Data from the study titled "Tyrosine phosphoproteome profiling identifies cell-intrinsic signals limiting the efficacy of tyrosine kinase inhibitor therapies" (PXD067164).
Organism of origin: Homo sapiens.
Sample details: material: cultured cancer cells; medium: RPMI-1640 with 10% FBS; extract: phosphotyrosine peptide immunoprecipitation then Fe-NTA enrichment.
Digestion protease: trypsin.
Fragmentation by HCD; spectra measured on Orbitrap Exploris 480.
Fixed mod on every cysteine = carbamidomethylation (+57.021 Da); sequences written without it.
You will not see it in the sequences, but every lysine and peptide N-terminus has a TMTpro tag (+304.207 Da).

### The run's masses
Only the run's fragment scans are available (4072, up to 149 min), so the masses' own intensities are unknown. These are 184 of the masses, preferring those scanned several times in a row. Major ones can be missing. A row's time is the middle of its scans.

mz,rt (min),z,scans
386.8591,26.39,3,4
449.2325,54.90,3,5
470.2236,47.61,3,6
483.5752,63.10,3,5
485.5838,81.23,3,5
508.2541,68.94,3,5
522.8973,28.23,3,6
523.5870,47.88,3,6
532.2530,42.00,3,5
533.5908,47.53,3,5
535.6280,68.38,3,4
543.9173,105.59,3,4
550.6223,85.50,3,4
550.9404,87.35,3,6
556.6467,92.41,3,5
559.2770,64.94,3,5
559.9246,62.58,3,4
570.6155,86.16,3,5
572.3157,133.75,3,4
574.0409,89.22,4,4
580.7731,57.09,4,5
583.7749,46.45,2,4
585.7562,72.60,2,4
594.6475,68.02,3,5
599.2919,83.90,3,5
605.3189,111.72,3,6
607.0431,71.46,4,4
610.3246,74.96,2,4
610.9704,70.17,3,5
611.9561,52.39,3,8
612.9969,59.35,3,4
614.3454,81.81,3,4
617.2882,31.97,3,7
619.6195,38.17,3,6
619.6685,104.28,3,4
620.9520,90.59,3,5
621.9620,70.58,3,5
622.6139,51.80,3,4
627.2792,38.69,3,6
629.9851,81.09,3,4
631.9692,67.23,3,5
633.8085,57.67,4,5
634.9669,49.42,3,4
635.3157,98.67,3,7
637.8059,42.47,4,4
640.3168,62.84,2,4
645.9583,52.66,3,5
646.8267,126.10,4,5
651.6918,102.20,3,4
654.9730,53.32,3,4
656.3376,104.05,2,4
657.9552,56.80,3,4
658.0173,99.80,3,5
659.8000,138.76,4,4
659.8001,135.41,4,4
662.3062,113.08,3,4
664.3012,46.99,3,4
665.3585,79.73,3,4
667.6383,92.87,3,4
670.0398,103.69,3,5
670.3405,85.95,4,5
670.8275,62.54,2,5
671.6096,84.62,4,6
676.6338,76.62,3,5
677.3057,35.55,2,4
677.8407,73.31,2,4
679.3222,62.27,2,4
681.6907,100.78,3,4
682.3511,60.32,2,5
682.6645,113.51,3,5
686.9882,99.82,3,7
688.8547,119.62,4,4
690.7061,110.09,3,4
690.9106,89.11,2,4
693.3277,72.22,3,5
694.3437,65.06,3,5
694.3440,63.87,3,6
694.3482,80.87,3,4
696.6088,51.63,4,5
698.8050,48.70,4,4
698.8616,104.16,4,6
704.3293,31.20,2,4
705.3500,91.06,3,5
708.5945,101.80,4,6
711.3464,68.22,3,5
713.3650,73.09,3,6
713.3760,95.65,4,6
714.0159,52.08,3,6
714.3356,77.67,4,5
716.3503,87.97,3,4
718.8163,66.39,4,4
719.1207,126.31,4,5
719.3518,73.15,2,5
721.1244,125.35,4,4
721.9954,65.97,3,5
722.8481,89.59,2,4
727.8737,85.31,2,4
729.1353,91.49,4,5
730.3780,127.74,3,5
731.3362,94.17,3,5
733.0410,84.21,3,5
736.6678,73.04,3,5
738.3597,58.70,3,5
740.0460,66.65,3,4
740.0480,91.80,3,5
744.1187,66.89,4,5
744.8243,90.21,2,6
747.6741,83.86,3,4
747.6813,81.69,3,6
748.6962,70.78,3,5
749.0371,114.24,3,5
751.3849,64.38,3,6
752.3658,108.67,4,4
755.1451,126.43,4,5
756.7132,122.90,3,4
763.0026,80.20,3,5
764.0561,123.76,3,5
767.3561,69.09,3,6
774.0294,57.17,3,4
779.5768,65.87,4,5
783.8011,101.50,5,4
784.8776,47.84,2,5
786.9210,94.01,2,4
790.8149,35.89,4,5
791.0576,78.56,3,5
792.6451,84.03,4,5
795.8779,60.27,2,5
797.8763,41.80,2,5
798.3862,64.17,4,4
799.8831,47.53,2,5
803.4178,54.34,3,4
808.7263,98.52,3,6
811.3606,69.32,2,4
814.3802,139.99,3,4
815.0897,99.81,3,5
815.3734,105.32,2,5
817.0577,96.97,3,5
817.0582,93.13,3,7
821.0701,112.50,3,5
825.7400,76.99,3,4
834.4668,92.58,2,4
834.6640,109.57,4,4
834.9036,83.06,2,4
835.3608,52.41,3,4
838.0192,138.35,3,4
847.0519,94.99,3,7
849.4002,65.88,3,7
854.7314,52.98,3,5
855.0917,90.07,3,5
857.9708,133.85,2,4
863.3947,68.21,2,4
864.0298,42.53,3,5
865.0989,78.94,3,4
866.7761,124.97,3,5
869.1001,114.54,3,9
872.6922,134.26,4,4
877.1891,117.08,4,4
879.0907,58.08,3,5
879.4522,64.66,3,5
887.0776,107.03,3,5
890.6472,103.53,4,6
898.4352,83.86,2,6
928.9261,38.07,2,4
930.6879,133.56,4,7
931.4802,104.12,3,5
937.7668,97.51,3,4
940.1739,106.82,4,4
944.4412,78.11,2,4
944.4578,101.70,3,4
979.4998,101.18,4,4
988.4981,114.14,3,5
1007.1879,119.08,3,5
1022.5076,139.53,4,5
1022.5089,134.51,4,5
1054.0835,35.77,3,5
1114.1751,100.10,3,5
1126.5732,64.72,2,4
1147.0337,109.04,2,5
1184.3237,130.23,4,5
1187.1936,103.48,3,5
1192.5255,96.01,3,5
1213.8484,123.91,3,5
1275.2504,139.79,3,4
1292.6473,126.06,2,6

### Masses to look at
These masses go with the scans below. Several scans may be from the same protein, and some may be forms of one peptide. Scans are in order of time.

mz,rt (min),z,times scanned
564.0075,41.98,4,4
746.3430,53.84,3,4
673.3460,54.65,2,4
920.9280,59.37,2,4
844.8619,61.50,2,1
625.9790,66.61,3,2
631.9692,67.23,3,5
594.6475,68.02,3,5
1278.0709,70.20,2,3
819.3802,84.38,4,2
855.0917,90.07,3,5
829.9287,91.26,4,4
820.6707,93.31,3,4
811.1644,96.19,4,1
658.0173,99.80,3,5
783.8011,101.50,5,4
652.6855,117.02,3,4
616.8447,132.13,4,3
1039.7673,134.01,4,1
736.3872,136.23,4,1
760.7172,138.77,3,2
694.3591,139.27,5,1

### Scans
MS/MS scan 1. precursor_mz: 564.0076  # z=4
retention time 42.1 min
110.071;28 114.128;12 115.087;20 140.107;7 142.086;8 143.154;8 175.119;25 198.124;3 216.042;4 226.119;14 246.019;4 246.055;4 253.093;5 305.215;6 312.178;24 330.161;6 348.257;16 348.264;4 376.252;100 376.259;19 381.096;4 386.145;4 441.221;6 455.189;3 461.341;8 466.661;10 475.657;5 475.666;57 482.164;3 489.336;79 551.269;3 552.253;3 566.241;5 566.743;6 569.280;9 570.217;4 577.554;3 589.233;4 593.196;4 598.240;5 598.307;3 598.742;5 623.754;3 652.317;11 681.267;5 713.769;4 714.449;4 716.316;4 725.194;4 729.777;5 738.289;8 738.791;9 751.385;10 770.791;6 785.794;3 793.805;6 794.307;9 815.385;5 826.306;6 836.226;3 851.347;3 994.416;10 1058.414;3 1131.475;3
Assignment: ALPQNDDHY[+79.9663]VM[+15.9949]QEHR
Estimated confidence: firm
Source protein: Activated CDC42 kinase 1 (TNK2, Q07912)
Annotation:
ion	m/z
b1	376.25
b2	489.34
imm. H	110.07
y1	175.12
y2	312.18
a1	348.26
internal PQ	226.12
y5-CH4SO	652.32
y6-CH4SO	751.39
y7-CH4SO	994.42
y4	569.28
a2	461.34
y3	441.22
cleaved tag	305.22
y8-CH4SO++ M+1	566.74
y8++ M+1	598.74
y8-CH4SO++	566.24
y6	815.39
y8++	598.24
internal DH	253.09
internal HY[+79.9663]	381.10
y8-H2O++	589.23
internal PQNDD	570.22
imm. Y(ph)	216.04
b4	714.45
y5	716.32
internal PQ-CO	198.12
internal NDDH	482.16
internal PQND	455.19
y8-CH4SO	1131.48
y4-H2O	551.27
y7	1058.41
b8++	598.31
y4-NH3	552.25

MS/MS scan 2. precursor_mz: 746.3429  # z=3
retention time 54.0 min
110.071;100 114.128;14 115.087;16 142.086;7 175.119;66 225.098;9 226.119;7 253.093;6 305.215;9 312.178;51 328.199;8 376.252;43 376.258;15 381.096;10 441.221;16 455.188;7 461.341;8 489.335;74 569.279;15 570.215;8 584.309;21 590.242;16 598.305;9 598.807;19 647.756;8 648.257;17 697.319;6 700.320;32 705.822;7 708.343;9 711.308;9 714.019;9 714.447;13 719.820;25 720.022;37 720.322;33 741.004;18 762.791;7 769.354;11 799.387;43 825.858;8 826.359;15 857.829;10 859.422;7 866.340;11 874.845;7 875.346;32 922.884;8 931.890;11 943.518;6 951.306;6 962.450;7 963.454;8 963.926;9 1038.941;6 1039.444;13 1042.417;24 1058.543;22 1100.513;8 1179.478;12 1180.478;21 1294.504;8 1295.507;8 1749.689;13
Against scan 1, this peptide measures about 15.99 Da lighter. The peaks in common include scan 1's b1, b2, b4, b8++, y1, y2, y3 and y4. Moved by the same mass, divided by the ion's charge: scan 1's y5 to 700.32, y6 to 799.39, y7 to 1042.42, y8++ to 590.24.
Assignment: ALPQNDDHY[+79.9663]VMQEHR
Estimated confidence: firm
Source protein: Activated CDC42 kinase 1 (TNK2, Q07912)
Annotation:
ion	m/z
imm. H	110.07
b2	489.34
y1	175.12
y2	312.18
y6	799.39
b1	376.25
b9++ M+1	720.32
y5	700.32
b9++	719.82
y7	1042.42
b7	1058.54
y8++	590.24
y3	441.22
y4	569.28
b11-NH3++	826.36
b4	714.45
y8	1179.48
b10++	769.35
y13-NH3++	866.34
internal HY[+79.9663]	381.10
cleaved tag	305.22
internal DH-CO	225.10
b9-NH3++	711.31
b8++	598.31
y9 M+1	1295.51
y9++	647.76
a2	461.34
y9	1294.50
internal PQNDD	570.22
internal PQ	226.12
internal PQND	455.19
y13++	874.85
internal DH	253.09
b6	943.52

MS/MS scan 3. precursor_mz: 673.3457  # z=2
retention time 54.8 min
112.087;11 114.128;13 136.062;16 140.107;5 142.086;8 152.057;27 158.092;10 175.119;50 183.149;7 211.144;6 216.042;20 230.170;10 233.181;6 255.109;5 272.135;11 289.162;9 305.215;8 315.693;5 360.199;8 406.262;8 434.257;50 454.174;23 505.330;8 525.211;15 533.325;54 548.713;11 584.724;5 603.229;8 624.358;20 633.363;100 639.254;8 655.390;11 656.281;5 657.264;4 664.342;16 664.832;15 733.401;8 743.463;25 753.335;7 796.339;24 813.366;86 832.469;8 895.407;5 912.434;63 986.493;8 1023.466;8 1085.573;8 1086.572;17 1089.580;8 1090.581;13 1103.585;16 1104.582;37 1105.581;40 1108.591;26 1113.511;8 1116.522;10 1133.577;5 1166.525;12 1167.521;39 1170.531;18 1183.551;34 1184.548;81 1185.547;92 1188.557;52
Assignment: EVPIY[+79.9663]ANR
Estimated confidence: firm
Source protein: Disintegrin and metalloproteinase domain-containing protein 9 (ADAM9, Q13443)
Annotation:
ion	m/z
y6	813.37
y7	912.43
b2	533.33
y1	175.12
b1	434.26
b4	743.46
y6-NH3	796.34
internal PIY[+79.9663]	454.17
imm. Y(ph)	216.04
prec-H3PO4++	624.36
prec-H2O++	664.34
internal PIY[+79.9663]A	525.21
prec-NH3++	664.83
imm. R-NH3	112.09
y2-NH3	272.14
y1-NH3	158.09
y2	289.16
internal PIY[+79.9663]AN	639.25
y4	603.23
y3	360.20
cleaved tag	305.22
a1	406.26
a2	505.33
b5	986.49
y7-NH3	895.41

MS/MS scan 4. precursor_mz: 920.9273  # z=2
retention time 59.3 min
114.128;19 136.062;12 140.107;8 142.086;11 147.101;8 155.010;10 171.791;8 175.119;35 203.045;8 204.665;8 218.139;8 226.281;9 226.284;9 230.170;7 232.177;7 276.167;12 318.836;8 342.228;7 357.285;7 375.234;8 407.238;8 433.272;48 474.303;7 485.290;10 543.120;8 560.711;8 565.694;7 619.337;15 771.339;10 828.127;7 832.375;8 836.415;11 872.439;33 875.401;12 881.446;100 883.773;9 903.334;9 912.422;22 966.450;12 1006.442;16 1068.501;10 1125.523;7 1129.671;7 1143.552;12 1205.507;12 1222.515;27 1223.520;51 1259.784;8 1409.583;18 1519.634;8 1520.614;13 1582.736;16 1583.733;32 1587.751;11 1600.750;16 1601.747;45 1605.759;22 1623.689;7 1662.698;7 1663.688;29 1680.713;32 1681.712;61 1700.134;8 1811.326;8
Assignment: QADSEMTGY[+79.9663]VVTR
Estimated confidence: firm
Source protein: Mitogen-activated protein kinase 12 (MAPK12, P53778)
Annotation:
ion	m/z
b1	433.27
y1	175.12
y10	1222.52
y8	1006.44
b3	619.34
b6	966.45
y2	276.17
y7	875.40
y3	375.23
y4	474.30

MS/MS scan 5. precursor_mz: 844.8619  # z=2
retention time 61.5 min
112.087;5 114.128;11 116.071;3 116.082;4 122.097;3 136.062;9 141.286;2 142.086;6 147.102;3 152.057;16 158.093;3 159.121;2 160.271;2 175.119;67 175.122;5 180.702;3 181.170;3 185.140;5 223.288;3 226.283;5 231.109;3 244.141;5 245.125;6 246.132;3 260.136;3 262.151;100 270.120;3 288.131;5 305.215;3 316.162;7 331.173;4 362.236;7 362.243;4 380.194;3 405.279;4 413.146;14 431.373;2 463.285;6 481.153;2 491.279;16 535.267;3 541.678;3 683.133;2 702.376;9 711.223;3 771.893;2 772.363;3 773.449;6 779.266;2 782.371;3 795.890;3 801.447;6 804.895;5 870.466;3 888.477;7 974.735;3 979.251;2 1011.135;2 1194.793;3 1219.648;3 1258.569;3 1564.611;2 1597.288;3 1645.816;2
Assignment: no confident match

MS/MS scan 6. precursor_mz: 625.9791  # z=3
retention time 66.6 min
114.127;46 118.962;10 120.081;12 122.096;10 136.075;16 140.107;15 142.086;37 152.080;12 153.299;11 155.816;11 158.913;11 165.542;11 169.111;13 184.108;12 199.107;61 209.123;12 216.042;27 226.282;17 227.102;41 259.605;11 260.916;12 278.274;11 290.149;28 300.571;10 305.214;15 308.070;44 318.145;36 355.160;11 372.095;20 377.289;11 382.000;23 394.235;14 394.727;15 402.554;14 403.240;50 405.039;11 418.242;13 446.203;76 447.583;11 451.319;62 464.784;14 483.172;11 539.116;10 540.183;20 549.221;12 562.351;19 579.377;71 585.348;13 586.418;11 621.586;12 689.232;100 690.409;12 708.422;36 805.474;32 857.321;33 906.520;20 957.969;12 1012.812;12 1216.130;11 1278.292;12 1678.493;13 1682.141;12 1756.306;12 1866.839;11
Assignment: T[+79.9663]S[+79.9663]PALHPEQK
Estimated confidence: good
Source protein: Activating signal cointegrator 1 complex subunit 2 (ASCC2, Q9H1I8)
Annotation:
ion	m/z
y2	579.38
y1	451.32
y4++	403.24
y3	708.42
y4	805.47
y2-NH3	562.35
y4-NH3++	394.73
cleaved tag	305.21
y4-H2O++	394.24
y3-H2O	690.41
internal PEQ	355.16

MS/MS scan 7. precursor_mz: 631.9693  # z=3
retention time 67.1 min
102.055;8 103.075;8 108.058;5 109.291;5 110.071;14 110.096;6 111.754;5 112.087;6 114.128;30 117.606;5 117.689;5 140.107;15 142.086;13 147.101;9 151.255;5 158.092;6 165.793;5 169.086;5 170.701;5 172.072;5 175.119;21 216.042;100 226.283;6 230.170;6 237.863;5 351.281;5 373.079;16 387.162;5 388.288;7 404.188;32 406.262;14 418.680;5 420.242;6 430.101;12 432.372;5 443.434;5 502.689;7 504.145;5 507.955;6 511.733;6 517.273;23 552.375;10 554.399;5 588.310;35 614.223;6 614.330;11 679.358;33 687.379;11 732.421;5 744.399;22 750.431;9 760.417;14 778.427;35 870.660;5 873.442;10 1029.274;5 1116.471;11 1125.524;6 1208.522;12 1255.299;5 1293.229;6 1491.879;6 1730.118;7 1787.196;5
Assignment: TTDGVY[+79.9663]EGVAIGGDR
Estimated confidence: firm
Source protein: ATP-citrate synthase (ACLY, P53396)
Annotation:
ion	m/z
imm. Y(ph)	216.04
b5	778.43
y6	588.31
b4	679.36
y4	404.19
y5	517.27
y8	744.40
y1	175.12
b1	406.26
b5-H2O	760.42
internal Y[+79.9663]EG	430.10
y10	1116.47
y7	687.38
y9	873.44
a5	750.43
imm. E	102.06
y1-NH3	158.09
imm. R-NH3	112.09
y4-NH3	387.16

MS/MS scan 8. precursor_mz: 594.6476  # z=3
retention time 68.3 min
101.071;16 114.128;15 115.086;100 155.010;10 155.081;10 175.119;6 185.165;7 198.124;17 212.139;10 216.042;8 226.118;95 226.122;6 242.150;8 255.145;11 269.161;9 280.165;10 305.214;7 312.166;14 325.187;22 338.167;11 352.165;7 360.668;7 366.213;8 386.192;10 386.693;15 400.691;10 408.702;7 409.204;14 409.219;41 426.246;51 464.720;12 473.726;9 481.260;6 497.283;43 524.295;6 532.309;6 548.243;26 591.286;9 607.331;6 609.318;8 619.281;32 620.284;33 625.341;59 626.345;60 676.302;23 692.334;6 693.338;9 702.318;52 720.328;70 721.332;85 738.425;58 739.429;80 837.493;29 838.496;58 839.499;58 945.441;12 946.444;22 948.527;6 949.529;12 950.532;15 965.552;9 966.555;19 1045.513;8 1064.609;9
Assignment: Y[+79.9663]ATPQVIQAPGPR
Estimated confidence: firm
Source protein: Activated CDC42 kinase 1 (TNK2, Q07912)
Annotation:
ion	m/z
internal APG	226.12
b3	720.33
y6	625.34
y7	738.43
b3-H2O	702.32
y4	426.25
y5	497.28
y4-NH3	409.22
b2	619.28
y8	837.49
b1	548.24
internal PQV	325.19
imm. Q	101.07
y3-NH3	312.17
b5	945.44
y2-NH3	255.15
a2	591.29
y9	965.55
imm. Y(ph)	216.04
cleaved tag	305.21
y9-NH3	948.53
a3	692.33
y1	175.12

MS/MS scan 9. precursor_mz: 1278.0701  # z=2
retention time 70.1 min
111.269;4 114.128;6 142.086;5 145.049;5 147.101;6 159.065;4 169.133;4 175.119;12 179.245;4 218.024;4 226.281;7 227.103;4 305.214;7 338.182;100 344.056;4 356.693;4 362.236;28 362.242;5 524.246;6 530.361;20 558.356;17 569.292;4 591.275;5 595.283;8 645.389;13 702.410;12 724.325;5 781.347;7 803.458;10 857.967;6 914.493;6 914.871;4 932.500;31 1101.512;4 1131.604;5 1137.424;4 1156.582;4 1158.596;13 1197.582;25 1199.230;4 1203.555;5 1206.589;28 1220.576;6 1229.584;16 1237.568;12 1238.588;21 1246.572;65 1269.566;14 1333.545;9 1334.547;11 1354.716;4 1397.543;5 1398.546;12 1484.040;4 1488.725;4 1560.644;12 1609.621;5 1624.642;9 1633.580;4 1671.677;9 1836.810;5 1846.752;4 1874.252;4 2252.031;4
Assignment: GPVSGTEPEPVY[+79.9663]SM[+15.9949]EAADYR
Estimated confidence: good
Runners-up: GPVSGTEPEPVYS[+79.9663]M[+15.9949]EAADYR (speculative)
Source protein: Src substrate cortactin (CTTN, Q14247)
Annotation for the first candidate:
ion	m/z
y2	338.18
b7	932.50
b1	362.24
a3	530.36
b3	558.36
prec-NH3++	1269.57
b9	1158.60
b4	645.39
y1	175.12
b5	702.41
y11-CH4SO M+1	1334.55
b6	803.46
y11-CH4SO	1333.55
y5	595.28
cleaved tag	305.21
b7-H2O	914.49
y4	524.25
y11	1397.54
y6	724.33
b11	1354.72
y16-CH4SO	1846.75
y9-CH4SO	1137.42
internal EP	227.10

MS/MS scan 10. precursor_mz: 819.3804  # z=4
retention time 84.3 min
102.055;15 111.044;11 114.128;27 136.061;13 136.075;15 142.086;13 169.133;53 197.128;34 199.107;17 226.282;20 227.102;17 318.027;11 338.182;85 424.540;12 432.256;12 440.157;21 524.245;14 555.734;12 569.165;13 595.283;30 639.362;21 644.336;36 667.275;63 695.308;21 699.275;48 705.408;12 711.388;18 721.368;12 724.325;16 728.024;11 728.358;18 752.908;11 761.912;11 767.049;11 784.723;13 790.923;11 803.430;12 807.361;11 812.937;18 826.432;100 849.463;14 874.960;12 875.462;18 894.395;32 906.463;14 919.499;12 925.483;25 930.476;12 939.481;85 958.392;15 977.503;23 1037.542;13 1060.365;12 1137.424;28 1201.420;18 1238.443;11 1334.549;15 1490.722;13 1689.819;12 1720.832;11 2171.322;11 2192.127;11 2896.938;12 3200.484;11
Against scan 9, this peptide measures about 719.37 Da heavier. Recurring here: scan 9's y2, y4, y5 and y6.
Assignment: AELSYRGPVSGTEPEPVY[+79.9663]SM[+15.9949]EAADYR
Estimated confidence: firm
Source protein: Src substrate cortactin (CTTN, Q14247)
Annotation:
ion	m/z
b13++	826.43
b15++	939.48
y2	338.18
y11-CH4SO++	667.28
y11++	699.28
y8-CH4SO	894.40
y5	595.28
y9-CH4SO	1137.42
b9++	639.36
internal PVY[+79.9663]	440.16
y9	1201.42
b11++	711.39
b14++ M+1	875.46
y6	724.33
y8	958.39
imm. Y	136.08
imm. E	102.06
y4	524.25
b17++	1037.54
b14++	874.96
b15-H2O++	930.48
b4	705.41
y7-CH4SO	807.36
b12-H2O++	752.91
b12++	761.91

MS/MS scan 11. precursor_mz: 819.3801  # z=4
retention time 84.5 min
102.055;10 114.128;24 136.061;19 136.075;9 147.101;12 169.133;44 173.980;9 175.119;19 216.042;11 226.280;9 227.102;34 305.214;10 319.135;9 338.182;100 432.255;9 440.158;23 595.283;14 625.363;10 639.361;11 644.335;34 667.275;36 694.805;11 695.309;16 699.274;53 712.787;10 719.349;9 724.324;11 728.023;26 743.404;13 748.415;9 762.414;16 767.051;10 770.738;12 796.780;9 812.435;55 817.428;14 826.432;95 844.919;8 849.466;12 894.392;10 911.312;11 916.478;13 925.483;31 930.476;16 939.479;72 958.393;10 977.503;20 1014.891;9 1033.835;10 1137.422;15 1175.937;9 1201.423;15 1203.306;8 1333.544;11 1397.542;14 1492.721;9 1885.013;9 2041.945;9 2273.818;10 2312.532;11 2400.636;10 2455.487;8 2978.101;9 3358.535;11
Same precursor as scan 10 and at about the same time. Recurring here: that scan's b13++, b15++, y2, y5, y6, y8, y9 and y11++.
Assignment: AELSYRGPVSGTEPEPVY[+79.9663]SM[+15.9949]EAADYR
Estimated confidence: good
Source protein: Src substrate cortactin (CTTN, Q14247)
Annotation:
ion	m/z
y2	338.18
b13++	826.43
b15++	939.48
y11++	699.27
y11-CH4SO++	667.28
internal PVY[+79.9663]	440.16
y1	175.12
b15-H2O++	930.48
y9	1201.42
y9-CH4SO	1137.42
y5	595.28
b13-H2O++	817.43
y11	1397.54
y11-CH4SO	1333.54
y6	724.32
b9++	639.36
imm. Y(ph)	216.04
cleaved tag	305.21
y8-CH4SO	894.39
y8	958.39
imm. E	102.06
imm. Y	136.08

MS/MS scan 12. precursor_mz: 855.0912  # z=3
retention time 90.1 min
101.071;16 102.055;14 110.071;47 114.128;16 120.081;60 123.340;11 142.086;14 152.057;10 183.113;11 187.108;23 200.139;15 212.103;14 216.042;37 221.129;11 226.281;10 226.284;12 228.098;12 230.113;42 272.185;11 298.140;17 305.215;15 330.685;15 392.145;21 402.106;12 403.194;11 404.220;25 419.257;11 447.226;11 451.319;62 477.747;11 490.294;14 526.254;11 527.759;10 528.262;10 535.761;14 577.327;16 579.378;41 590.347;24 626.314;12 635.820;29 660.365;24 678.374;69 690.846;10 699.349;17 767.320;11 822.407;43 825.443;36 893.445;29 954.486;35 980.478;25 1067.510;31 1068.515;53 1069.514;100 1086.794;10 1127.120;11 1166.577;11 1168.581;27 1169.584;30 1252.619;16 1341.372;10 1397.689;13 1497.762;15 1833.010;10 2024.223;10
Assignment: NASTFEDVTQVSSAY[+79.9663]QK
Estimated confidence: firm
Source protein: Src substrate cortactin (CTTN, Q14247)
Annotation:
ion	m/z
b7	1069.51
b4	678.37
y1	451.32
imm. F	120.08
y3	822.41
internal TQ	230.11
y2	579.38
imm. Y(ph)	216.04
b5	825.44
b6	954.49
y6	1067.51
b8 M+1	1169.58
y4	893.45
b8	1168.58
y5	980.48
b4-H2O	660.37
internal VS	187.11
internal FED	392.15
imm. Q	101.07
b3	577.33
cleaved tag	305.22
b2	490.29
internal TQ-H2O	212.10
imm. E	102.06
b10	1397.69
internal SAY[+79.9663]	402.11
b1	419.26
y7	1166.58
y3-NH3++	403.19
y4++	447.23

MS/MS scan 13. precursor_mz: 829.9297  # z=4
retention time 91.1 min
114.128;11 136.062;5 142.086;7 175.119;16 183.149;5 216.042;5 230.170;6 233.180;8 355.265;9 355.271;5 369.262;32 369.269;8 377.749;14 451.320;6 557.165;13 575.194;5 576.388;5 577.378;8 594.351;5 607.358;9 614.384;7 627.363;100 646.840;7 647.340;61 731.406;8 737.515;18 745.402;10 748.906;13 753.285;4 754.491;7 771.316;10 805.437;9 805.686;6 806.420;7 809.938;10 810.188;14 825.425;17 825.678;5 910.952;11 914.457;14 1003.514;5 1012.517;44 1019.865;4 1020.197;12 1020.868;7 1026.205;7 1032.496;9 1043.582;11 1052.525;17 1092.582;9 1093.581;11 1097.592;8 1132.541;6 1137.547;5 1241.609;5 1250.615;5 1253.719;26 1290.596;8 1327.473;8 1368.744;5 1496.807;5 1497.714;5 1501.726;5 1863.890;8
Assignment: KPTY[+79.9663]DPVSEDQDPLSSDFKR
Estimated confidence: firm
Source protein: Activated CDC42 kinase 1 (TNK2, Q07912)
Annotation:
ion	m/z
y8++	627.36
b5++	647.34
y15++	1012.52
b1++	369.26
y8	1253.72
b1	737.52
prec-H2O++++	825.43
y1	175.12
y13++	914.46
y3++	377.75
internal PTY[+79.9663]D	557.17
y10++	748.91
y6	1043.58
b10++	910.95
b7++	745.40
b12++	1032.50
prec-H3PO4++++	805.44
y19++	1290.60
y11++	806.42
y3	754.49
prec-H3PO4++++ M+1	805.69
y9	1368.74
y10	1496.81
imm. Y(ph)	216.04
y15-H2O++	1003.51
prec-NH3++++	825.68
internal PTY[+79.9663]DPV	753.29

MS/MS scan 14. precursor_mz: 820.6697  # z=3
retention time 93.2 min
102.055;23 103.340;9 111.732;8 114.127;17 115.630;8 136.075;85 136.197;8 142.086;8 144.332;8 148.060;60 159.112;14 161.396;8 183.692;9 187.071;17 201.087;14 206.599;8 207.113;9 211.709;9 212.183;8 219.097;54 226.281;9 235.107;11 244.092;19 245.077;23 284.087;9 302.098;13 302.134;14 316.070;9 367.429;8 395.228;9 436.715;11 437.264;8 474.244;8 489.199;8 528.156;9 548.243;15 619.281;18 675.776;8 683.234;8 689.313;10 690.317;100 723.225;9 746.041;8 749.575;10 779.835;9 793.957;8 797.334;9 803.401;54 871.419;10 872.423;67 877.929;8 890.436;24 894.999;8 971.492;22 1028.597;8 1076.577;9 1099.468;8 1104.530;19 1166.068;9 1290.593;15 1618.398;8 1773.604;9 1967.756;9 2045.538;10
Assignment: Y[+79.9663]AALSVDGEDENEGEDYAE
Estimated confidence: firm
Source protein: Eukaryotic translation initiation factor 4B (EIF4B, P23588)
Annotation:
ion	m/z
b3	690.32
imm. Y	136.08
b5-H2O	872.42
y1	148.06
y2	219.10
b4	803.40
b5	890.44
imm. E	102.06
internal ED	245.08
b6-H2O	971.49
internal EN	244.09
b7	1104.53
b2	619.28
internal GE	187.07
b1	548.24
b9	1290.59
y2-H2O	201.09
internal SVD	302.13
internal DGE	302.10
internal YA	235.11
internal DGE-H2O	284.09
internal YA-CO	207.11

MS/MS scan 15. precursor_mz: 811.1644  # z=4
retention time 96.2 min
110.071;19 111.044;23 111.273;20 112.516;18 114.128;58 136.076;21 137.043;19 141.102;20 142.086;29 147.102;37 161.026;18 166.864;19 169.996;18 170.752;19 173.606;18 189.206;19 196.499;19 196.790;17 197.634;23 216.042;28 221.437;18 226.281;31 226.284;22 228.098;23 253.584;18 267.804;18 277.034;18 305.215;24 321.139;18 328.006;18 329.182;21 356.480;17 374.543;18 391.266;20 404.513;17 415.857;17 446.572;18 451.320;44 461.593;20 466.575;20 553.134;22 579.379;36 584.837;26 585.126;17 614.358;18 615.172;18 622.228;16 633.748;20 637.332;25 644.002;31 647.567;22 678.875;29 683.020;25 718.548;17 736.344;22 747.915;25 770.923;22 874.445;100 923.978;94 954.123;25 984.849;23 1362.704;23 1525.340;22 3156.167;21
Assignment: MDKNASTFEDVTQVSSAY[+79.9663]QK
Estimated confidence: fair
Source protein: Src substrate cortactin (CTTN, Q14247), if the peptide is right
Annotation:
ion	m/z
b10++	874.45
b11++	923.98
y1	451.32
y2	579.38
b7++	678.88
imm. Y(ph)	216.04
b5++	584.84
cleaved tag	305.22
imm. Y	136.08
internal VTQ	329.18

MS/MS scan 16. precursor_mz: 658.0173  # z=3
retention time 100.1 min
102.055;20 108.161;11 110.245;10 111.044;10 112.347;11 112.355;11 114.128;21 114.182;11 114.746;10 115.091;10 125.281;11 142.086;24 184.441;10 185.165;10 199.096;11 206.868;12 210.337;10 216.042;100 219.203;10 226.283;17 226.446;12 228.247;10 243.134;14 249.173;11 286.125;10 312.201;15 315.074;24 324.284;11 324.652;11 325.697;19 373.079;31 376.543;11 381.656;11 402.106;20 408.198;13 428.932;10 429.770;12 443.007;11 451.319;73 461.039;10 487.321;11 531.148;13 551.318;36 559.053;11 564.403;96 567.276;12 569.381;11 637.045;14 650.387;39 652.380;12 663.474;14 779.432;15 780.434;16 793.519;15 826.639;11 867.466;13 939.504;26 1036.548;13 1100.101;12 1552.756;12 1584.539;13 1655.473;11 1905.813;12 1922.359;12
Assignment: M[+15.9949]VVESAY[+79.9663]EVIK
Estimated confidence: fair
Runners-up: M[+15.9949]VVES[+79.9663]AYEVIK (speculative)
Source protein: L-lactate dehydrogenase B chain (LDHB, P07195)
Annotation for the first candidate:
ion	m/z
imm. Y(ph)	216.04
y2	564.40
y1	451.32
b3	650.39
b2	551.32
imm. E	102.06
internal SAY[+79.9663]	402.11
b4	779.43
y3	663.47
internal ESAY[+79.9663]	531.15
b2-CH4SO	487.32

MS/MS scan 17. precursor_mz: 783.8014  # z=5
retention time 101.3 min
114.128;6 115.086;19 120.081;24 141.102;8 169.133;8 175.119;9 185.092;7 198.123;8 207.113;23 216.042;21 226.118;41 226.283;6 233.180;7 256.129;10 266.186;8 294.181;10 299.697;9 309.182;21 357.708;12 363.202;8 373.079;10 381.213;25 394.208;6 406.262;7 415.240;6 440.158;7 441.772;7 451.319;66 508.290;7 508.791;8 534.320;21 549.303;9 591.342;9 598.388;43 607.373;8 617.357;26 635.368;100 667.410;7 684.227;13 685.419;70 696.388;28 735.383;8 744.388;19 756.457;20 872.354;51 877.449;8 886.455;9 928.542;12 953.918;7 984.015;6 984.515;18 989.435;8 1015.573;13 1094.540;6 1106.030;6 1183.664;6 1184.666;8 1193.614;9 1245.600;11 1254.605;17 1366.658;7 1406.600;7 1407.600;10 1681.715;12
Assignment: TQTPPVSPAPQPTEERLPSSPVY[+79.9663]EDAASFK
Estimated confidence: fair
Runners-up: TQTPPVSPAPQPTEERLPSS[+79.9663]PVYEDAASFK (speculative)
Source protein: Src substrate cortactin (CTTN, Q14247)
Annotation for the first candidate:
ion	m/z
b3	635.37
y3	685.42
y1	451.32
y2	598.39
internal PQ	226.12
b3-H2O	617.36
internal PPVS	381.21
imm. F	120.08
imm. Y(ph)	216.04
b2	534.32
y4	756.46
internal PVY[+79.9663]ED	684.23
b7	1015.57
b6	928.54
y19-NH3++	1245.60
internal Y[+79.9663]E	373.08
internal PPV	294.18
internal SPA	256.13
y2++	299.70
internal PPVSPA	549.30
a3	607.37
b9 M+1	1184.67
internal PQ-CO	198.12
internal SP	185.09
b1	406.26
y21++	1366.66
y3-H2O	667.41
internal PVY[+79.9663]	440.16
internal PAPQ	394.21
b9	1183.66

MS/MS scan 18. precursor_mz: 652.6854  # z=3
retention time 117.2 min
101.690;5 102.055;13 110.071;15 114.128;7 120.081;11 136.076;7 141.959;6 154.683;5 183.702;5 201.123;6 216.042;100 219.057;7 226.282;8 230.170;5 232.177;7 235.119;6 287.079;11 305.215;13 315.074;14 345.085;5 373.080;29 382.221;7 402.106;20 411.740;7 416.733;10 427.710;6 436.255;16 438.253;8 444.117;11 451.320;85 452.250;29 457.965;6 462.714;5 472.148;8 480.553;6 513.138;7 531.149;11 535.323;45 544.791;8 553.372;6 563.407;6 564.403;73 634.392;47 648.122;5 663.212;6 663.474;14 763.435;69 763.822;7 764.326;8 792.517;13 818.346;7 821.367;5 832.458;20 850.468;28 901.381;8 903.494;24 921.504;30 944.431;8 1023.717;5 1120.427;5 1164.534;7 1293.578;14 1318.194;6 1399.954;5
Assignment: MVVESAY[+79.9663]EVIK
Estimated confidence: firm
Source protein: L-lactate dehydrogenase B chain (LDHB, P07195)
Annotation:
ion	m/z
imm. Y(ph)	216.04
y1	451.32
y2	564.40
b4	763.44
b3	634.39
b2	535.32
b6	921.50
internal Y[+79.9663]E	373.08
b5	850.47
b6-H2O	903.49
internal SAY[+79.9663]	402.11
b5-H2O	832.46
b1	436.26
y3	663.47
b8	1293.58
internal AY[+79.9663]	315.07
cleaved tag	305.22
y4	792.52
imm. E	102.06
internal AY[+79.9663]E	444.12
internal ESAY[+79.9663]	531.15
internal AY[+79.9663]-CO	287.08
internal Y[+79.9663]EV	472.15
y6-H2O++	544.79
imm. Y	136.08
b7	1164.53
internal Y[+79.9663]E-CO	345.09

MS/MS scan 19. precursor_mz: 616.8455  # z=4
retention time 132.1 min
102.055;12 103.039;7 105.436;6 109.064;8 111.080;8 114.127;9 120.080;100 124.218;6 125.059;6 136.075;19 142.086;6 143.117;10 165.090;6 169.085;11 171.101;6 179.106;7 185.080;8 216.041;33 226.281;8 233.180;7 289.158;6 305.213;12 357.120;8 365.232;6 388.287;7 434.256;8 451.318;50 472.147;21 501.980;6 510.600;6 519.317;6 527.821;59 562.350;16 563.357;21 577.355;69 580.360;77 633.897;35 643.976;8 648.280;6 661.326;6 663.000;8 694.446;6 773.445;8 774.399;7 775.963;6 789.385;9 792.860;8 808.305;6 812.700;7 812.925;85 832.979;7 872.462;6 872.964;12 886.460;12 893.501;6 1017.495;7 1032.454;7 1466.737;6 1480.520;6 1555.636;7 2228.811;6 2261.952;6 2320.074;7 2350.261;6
Assignment: ETSKVIY[+79.9663]DFIEK
Estimated confidence: firm
Source protein: Actin nucleation-promoting factor WASL (WASL, O00401)
Annotation:
ion	m/z
imm. F	120.08
b8++	812.93
y2	580.36
b5++	577.36
b4++	527.82
y1	451.32
b6++	633.90
imm. Y(ph)	216.04
internal IY[+79.9663]D	472.15
imm. Y	136.08
y2-H2O	562.35
cleaved tag	305.21
imm. E	102.06
b9++	886.46
b1	434.26
internal IY[+79.9663]	357.12

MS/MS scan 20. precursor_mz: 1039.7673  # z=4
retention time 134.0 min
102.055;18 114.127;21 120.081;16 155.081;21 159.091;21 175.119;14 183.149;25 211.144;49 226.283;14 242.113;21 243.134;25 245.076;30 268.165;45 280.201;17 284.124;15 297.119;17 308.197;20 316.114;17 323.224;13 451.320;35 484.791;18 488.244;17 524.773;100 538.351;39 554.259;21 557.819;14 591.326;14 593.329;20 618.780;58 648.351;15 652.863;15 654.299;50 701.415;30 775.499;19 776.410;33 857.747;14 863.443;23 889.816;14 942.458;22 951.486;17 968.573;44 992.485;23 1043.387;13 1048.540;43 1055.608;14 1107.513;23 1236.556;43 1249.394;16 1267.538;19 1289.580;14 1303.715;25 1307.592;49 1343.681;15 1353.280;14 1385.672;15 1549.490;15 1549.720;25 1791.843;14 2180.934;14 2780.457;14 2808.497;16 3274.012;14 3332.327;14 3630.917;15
Assignment: LDDQSEDEALELEGPLITPGSGSIY[+79.9663]SSPGLYSK
Estimated confidence: good
Source protein: Fermitin family homolog 2 (FERMT2, Q96AC1)
Annotation:
ion	m/z
b9	1307.59
internal GPL	268.17
y6	968.57
b8	1236.56
y2	538.35
y1	451.32
b4	776.41
y3	701.42
b11	1549.72
b7	1107.51
b5	863.44
b6	992.49
y15++	942.46
internal PGS	242.11
imm. E	102.06
y6++	484.79
internal DEA	316.11
y9	1385.67
b3	648.35
internal EGP	284.12
y7	1055.61
b13	1791.84
b9-H2O	1289.58

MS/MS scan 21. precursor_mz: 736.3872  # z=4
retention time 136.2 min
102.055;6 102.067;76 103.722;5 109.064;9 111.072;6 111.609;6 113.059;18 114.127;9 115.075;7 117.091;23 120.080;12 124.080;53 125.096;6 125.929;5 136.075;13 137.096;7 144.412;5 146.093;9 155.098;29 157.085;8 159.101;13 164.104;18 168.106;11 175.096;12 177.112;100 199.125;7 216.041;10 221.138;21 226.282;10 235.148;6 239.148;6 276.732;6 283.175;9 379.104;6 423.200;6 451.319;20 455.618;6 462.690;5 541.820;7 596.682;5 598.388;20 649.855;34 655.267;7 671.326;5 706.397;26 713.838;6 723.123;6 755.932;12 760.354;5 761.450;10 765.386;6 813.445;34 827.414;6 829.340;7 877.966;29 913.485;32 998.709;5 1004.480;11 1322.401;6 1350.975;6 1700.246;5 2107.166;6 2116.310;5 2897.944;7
Assignment: ETKDTDIVDEAIY[+79.9663]YFK
Estimated confidence: good
Source protein: Actin-related protein 2/3 complex subunit 3 (ARPC3, O15145)
Annotation:
ion	m/z
b9++	813.45
b6++	649.86
b11++	913.49
b10++	877.97
b7++	706.40
y1	451.32
y2	598.39
imm. Y	136.08
b8++	755.93
imm. F	120.08
y4	1004.48
y3	761.45
imm. Y(ph)	216.04
b4++	541.82
imm. E	102.06

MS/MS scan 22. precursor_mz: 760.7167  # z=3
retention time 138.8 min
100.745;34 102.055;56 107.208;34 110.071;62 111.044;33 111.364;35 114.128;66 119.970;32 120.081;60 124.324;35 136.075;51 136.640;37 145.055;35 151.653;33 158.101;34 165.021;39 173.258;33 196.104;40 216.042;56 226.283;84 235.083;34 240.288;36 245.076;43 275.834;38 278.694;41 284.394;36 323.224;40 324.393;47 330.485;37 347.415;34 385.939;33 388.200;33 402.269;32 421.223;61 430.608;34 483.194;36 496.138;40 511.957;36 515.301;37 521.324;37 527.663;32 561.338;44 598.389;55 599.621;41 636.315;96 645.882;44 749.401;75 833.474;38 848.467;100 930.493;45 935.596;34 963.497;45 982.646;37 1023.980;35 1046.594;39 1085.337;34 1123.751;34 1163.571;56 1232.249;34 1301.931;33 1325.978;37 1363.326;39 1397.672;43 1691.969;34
Assignment: DTDIVDEAIYY[+79.9663]FK
Estimated confidence: fair
Runners-up: DTDIVDEAIY[+79.9663]YFK (speculative)
Source protein: Actin-related protein 2/3 complex subunit 3 (ARPC3, O15145)
Annotation for the first candidate:
ion	m/z
b5	848.47
b3	636.32
b4	749.40
imm. F	120.08
b8	1163.57
imm. Y(ph)	216.04
imm. E	102.06
y2	598.39
imm. Y	136.08
b6	963.50

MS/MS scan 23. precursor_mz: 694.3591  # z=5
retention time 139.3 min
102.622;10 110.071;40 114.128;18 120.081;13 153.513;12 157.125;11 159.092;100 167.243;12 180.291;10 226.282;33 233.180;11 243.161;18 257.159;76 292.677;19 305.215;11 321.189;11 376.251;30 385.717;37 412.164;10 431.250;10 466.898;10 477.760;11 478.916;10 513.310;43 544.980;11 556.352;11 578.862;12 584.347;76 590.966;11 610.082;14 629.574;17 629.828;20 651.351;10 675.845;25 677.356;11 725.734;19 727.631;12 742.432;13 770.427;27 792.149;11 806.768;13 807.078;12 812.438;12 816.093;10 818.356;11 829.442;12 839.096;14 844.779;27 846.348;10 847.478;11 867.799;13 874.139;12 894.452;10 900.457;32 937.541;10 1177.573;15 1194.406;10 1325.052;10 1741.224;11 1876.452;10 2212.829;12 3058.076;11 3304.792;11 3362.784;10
Assignment: AHAGEKPY[+79.9663]GCSECGKAFSSK
Estimated confidence: tentative
Runners-up: AHAGEKPYGCSECGKAFSS[+79.9663]K (speculative); AHAGEKPYGCSECGKAFS[+79.9663]SK (speculative)
Source protein: Zinc finger protein 26 (ZNF26, P17031), if the peptide is right
Annotation for the first candidate:
ion	m/z
b2++	257.16
b3	584.35
b2	513.31
imm. H	110.07
b1	376.25
b3++	292.68
imm. F	120.08
a3	556.35
cleaved tag	305.22
b4++	321.19

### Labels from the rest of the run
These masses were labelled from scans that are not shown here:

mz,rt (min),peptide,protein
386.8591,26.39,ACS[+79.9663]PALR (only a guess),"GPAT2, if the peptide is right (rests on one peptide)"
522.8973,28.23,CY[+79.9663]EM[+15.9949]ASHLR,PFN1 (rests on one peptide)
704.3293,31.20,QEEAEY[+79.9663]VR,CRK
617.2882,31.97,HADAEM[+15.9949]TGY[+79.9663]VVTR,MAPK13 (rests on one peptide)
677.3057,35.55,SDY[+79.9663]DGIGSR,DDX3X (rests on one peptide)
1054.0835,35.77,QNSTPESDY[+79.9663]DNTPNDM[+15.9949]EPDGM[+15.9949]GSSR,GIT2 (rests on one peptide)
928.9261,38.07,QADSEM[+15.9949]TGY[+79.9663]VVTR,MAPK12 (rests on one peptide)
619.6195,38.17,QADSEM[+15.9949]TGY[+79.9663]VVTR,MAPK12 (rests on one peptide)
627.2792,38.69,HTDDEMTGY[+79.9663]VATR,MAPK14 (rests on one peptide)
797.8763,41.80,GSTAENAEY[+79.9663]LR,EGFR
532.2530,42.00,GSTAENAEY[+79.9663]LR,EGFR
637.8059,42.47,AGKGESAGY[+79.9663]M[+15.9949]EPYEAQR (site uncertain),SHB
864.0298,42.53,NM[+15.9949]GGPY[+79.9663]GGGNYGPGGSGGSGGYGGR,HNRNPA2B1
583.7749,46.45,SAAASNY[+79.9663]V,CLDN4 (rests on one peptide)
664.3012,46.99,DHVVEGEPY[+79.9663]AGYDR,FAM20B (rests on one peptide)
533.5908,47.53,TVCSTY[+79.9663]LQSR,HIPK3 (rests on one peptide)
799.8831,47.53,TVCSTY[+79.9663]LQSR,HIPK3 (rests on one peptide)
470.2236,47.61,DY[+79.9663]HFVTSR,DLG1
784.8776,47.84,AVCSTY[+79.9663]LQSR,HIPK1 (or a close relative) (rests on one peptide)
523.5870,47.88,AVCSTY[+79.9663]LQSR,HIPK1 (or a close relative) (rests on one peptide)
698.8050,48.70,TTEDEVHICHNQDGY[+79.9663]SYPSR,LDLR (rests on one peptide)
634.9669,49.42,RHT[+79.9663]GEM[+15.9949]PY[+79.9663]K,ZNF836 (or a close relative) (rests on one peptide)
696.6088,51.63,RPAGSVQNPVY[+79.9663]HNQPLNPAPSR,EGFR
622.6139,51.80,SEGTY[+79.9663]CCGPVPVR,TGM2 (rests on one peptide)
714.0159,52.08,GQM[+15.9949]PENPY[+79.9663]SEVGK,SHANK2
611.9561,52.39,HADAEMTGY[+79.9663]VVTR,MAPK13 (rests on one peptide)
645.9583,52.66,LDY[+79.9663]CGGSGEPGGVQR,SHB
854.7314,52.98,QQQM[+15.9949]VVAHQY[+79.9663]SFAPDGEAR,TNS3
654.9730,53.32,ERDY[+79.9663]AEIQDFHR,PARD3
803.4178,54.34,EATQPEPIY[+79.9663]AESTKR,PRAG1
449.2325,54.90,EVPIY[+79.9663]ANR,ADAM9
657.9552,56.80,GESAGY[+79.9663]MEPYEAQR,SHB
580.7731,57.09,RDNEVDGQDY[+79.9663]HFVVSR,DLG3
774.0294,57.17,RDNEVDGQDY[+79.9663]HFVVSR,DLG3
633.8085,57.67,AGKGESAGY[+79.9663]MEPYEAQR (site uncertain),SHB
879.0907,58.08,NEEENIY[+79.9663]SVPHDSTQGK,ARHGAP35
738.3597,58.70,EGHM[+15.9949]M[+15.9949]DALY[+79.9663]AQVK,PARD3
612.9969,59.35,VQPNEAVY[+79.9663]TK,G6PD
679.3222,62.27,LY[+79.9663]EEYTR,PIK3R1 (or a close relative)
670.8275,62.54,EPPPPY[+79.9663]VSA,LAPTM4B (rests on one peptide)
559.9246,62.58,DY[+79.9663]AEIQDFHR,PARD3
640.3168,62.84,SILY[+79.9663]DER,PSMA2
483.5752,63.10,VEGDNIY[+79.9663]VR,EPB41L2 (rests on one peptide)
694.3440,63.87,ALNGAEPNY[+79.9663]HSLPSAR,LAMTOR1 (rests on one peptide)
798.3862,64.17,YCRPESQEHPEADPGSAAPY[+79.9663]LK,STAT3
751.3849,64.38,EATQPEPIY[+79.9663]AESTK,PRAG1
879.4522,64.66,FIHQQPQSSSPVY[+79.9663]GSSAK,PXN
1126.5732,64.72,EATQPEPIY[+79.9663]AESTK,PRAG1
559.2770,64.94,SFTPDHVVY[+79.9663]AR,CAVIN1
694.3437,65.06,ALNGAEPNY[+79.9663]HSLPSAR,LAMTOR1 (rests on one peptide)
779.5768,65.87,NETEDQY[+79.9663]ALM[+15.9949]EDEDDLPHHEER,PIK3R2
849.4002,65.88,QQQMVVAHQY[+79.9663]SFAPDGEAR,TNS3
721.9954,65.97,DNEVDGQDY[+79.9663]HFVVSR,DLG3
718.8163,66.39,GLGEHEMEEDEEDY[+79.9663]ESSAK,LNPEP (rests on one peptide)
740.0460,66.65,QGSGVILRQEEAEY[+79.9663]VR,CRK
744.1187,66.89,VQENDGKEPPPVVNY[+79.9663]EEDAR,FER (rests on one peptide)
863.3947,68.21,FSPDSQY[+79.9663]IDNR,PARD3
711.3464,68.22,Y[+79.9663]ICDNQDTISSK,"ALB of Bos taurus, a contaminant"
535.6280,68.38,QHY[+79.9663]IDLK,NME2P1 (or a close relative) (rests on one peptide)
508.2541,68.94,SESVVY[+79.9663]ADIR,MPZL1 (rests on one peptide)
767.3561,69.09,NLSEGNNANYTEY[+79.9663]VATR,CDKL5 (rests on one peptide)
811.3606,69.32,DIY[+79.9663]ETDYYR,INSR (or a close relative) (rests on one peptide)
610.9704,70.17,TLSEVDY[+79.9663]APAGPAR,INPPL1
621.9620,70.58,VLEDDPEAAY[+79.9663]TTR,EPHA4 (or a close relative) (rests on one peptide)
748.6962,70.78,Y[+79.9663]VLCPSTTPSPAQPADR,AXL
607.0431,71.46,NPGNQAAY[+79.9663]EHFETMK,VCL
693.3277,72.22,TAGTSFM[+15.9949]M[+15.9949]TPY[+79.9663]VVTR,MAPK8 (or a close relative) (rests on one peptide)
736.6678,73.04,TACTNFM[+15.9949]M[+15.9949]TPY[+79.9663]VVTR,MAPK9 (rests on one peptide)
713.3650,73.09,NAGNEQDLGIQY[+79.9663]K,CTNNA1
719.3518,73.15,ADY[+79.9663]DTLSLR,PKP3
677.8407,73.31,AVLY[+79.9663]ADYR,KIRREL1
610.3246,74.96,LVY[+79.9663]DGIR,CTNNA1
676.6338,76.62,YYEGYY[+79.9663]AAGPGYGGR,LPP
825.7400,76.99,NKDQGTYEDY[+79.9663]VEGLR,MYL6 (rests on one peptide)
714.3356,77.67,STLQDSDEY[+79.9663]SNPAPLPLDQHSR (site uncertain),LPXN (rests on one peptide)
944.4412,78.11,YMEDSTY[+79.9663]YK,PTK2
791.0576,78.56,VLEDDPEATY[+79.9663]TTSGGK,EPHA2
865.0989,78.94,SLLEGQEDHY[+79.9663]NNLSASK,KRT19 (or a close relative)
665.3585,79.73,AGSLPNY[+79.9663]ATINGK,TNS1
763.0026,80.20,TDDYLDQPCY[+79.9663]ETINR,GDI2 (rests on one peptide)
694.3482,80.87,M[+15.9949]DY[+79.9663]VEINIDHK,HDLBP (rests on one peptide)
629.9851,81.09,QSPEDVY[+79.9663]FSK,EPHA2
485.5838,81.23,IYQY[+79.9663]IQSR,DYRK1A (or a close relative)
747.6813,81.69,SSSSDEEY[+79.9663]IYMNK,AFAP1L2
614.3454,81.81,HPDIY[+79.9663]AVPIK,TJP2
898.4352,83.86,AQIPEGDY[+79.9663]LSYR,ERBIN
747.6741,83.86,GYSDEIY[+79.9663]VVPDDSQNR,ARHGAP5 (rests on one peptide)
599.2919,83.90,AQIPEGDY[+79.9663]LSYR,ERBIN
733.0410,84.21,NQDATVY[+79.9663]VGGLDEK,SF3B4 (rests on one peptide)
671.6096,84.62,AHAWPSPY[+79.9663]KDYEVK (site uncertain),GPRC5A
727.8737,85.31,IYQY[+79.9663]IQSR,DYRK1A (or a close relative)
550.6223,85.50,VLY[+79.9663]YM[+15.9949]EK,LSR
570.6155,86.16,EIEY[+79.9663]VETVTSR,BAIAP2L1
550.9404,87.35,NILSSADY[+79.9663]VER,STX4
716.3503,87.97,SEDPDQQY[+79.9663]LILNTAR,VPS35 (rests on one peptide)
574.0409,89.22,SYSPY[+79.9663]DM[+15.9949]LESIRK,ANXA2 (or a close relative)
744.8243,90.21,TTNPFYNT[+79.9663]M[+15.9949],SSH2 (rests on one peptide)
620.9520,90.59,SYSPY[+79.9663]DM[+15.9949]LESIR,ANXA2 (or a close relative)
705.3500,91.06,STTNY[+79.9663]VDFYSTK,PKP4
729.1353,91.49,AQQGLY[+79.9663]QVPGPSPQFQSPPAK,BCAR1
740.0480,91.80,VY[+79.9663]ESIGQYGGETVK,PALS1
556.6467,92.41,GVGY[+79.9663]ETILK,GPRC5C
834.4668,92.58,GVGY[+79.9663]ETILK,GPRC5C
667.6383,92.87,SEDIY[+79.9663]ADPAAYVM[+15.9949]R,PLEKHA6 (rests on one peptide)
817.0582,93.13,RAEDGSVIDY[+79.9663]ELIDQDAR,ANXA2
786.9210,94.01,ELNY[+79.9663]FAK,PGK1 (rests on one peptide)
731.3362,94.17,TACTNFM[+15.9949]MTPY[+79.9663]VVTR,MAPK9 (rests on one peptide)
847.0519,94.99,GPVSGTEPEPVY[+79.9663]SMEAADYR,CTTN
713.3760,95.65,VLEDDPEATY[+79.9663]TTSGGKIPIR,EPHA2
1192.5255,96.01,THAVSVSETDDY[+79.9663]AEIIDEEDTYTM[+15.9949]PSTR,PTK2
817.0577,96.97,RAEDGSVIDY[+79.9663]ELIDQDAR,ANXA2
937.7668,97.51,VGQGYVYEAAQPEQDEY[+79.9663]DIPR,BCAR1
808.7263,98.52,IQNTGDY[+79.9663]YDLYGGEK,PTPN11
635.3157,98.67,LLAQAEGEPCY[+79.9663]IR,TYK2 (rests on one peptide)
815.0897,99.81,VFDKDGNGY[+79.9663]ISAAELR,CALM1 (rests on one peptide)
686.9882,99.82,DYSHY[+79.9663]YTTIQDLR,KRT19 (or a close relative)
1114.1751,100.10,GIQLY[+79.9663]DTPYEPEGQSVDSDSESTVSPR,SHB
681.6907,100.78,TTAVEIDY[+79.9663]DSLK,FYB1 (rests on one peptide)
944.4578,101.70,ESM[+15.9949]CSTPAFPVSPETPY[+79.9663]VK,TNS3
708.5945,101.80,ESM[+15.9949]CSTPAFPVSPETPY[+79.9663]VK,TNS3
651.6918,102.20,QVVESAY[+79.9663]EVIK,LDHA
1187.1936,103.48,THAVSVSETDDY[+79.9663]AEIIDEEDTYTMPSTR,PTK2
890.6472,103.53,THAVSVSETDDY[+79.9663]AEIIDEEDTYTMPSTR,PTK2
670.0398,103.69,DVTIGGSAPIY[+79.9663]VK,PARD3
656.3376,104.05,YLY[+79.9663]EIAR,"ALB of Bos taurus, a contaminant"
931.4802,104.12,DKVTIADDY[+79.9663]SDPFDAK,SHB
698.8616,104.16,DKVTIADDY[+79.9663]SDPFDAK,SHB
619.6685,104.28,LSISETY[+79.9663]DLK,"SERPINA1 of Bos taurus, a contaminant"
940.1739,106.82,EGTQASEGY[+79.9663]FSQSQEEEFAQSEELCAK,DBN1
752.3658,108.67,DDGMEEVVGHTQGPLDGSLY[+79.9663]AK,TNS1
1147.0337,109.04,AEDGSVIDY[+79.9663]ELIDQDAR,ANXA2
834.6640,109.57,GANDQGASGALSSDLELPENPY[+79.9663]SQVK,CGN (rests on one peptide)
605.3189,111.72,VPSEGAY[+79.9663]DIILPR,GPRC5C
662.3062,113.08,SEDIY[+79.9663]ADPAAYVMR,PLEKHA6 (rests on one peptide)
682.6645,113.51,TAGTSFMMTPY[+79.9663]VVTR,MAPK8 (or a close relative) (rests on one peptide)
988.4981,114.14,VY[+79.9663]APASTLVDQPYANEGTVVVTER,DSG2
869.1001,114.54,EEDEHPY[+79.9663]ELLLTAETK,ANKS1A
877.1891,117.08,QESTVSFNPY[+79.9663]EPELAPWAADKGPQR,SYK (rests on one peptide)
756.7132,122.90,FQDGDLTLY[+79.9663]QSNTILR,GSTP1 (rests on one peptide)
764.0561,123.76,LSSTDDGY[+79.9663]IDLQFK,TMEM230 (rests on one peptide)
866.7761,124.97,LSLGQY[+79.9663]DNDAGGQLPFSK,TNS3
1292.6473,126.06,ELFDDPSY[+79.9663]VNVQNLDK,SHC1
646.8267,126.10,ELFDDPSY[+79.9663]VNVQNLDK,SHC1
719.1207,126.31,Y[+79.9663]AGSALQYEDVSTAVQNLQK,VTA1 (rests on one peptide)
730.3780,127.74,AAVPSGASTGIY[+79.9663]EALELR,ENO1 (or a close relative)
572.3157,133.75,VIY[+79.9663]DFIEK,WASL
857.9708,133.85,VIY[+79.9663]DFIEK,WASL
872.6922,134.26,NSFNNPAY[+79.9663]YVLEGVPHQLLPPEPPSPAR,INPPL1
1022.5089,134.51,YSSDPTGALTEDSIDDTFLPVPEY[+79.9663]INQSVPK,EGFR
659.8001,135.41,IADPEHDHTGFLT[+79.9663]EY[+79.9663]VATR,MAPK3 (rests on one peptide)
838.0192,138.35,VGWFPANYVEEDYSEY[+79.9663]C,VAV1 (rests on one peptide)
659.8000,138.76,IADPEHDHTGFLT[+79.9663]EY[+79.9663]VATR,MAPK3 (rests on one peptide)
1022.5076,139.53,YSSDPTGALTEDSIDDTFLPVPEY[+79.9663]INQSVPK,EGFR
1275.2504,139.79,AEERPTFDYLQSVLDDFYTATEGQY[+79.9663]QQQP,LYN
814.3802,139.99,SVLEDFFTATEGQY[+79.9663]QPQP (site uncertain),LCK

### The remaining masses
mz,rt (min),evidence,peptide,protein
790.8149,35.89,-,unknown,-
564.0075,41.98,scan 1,ALPQNDDHY[+79.9663]VM[+15.9949]QEHR,TNK2
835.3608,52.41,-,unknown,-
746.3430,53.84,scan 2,ALPQNDDHY[+79.9663]VMQEHR,TNK2
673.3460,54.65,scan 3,EVPIY[+79.9663]ANR,ADAM9
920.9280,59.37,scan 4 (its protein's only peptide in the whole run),QADSEMTGY[+79.9663]VVTR,MAPK12 (rests on one peptide)
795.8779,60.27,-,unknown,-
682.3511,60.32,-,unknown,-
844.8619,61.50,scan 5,unknown,-
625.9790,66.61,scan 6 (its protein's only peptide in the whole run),T[+79.9663]S[+79.9663]PALHPEQK,ASCC2 (rests on one peptide)
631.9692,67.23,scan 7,TTDGVY[+79.9663]EGVAIGGDR,ACLY
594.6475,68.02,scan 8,Y[+79.9663]ATPQVIQAPGPR,TNK2
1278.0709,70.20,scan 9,GPVSGTEPEPVY[+79.9663]SM[+15.9949]EAADYR (site uncertain),CTTN
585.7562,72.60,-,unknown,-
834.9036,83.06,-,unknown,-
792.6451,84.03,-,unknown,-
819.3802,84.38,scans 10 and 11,AELSYRGPVSGTEPEPVY[+79.9663]SM[+15.9949]EAADYR,CTTN
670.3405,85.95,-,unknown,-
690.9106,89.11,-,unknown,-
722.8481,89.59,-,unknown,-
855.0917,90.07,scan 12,NASTFEDVTQVSSAY[+79.9663]QK,CTTN
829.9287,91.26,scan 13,KPTY[+79.9663]DPVSEDQDPLSSDFKR,TNK2
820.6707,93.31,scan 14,Y[+79.9663]AALSVDGEDENEGEDYAE,EIF4B
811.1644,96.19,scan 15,MDKNASTFEDVTQVSSAY[+79.9663]QK (uncertain),"CTTN, if the peptide is right"
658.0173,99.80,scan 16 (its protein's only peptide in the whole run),M[+15.9949]VVESAY[+79.9663]EVIK (site uncertain),LDHB (rests on one peptide)
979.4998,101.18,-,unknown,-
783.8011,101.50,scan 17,TQTPPVSPAPQPTEERLPSSPVY[+79.9663]EDAASFK (site uncertain),CTTN
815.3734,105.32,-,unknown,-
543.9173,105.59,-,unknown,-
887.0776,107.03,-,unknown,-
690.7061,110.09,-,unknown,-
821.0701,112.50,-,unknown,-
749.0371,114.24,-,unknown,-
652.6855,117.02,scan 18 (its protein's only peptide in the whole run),MVVESAY[+79.9663]EVIK,LDHB (rests on one peptide)
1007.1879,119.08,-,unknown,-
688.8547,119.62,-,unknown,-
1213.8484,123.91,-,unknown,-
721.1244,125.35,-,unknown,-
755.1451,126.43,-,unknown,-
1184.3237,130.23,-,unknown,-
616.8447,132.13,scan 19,ETSKVIY[+79.9663]DFIEK,WASL
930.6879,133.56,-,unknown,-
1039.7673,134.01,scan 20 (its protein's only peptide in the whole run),LDDQSEDEALELEGPLITPGSGSIY[+79.9663]SSPGLYSK,FERMT2 (rests on one peptide)
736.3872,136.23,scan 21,ETKDTDIVDEAIY[+79.9663]YFK,ARPC3
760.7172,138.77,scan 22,DTDIVDEAIYY[+79.9663]FK (site uncertain),ARPC3
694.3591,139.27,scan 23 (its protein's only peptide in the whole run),AHAGEKPY[+79.9663]GCSECGKAFSSK (only a guess),"ZNF26, if the peptide is right (rests on one peptide)"

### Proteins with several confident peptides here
- Scans 1, 2, 8 and 13: 3 peptides of Activated CDC42 kinase 1 (TNK2, Q07912). These scans cover residues 276-290, 515-534 and 827-839 of its 1038 residues.
- Scans 9, 10, 11, 12 and 17: 4 peptides of Src substrate cortactin (CTTN, Q14247). These scans cover residues 320-336 and 399-454 of its 550 residues. Scan 15 may belong here too.
- Scans 21 and 22: 2 peptides of Actin-related protein 2/3 complex subunit 3 (ARPC3, O15145). These scans cover residues 35-50 of its 178 residues.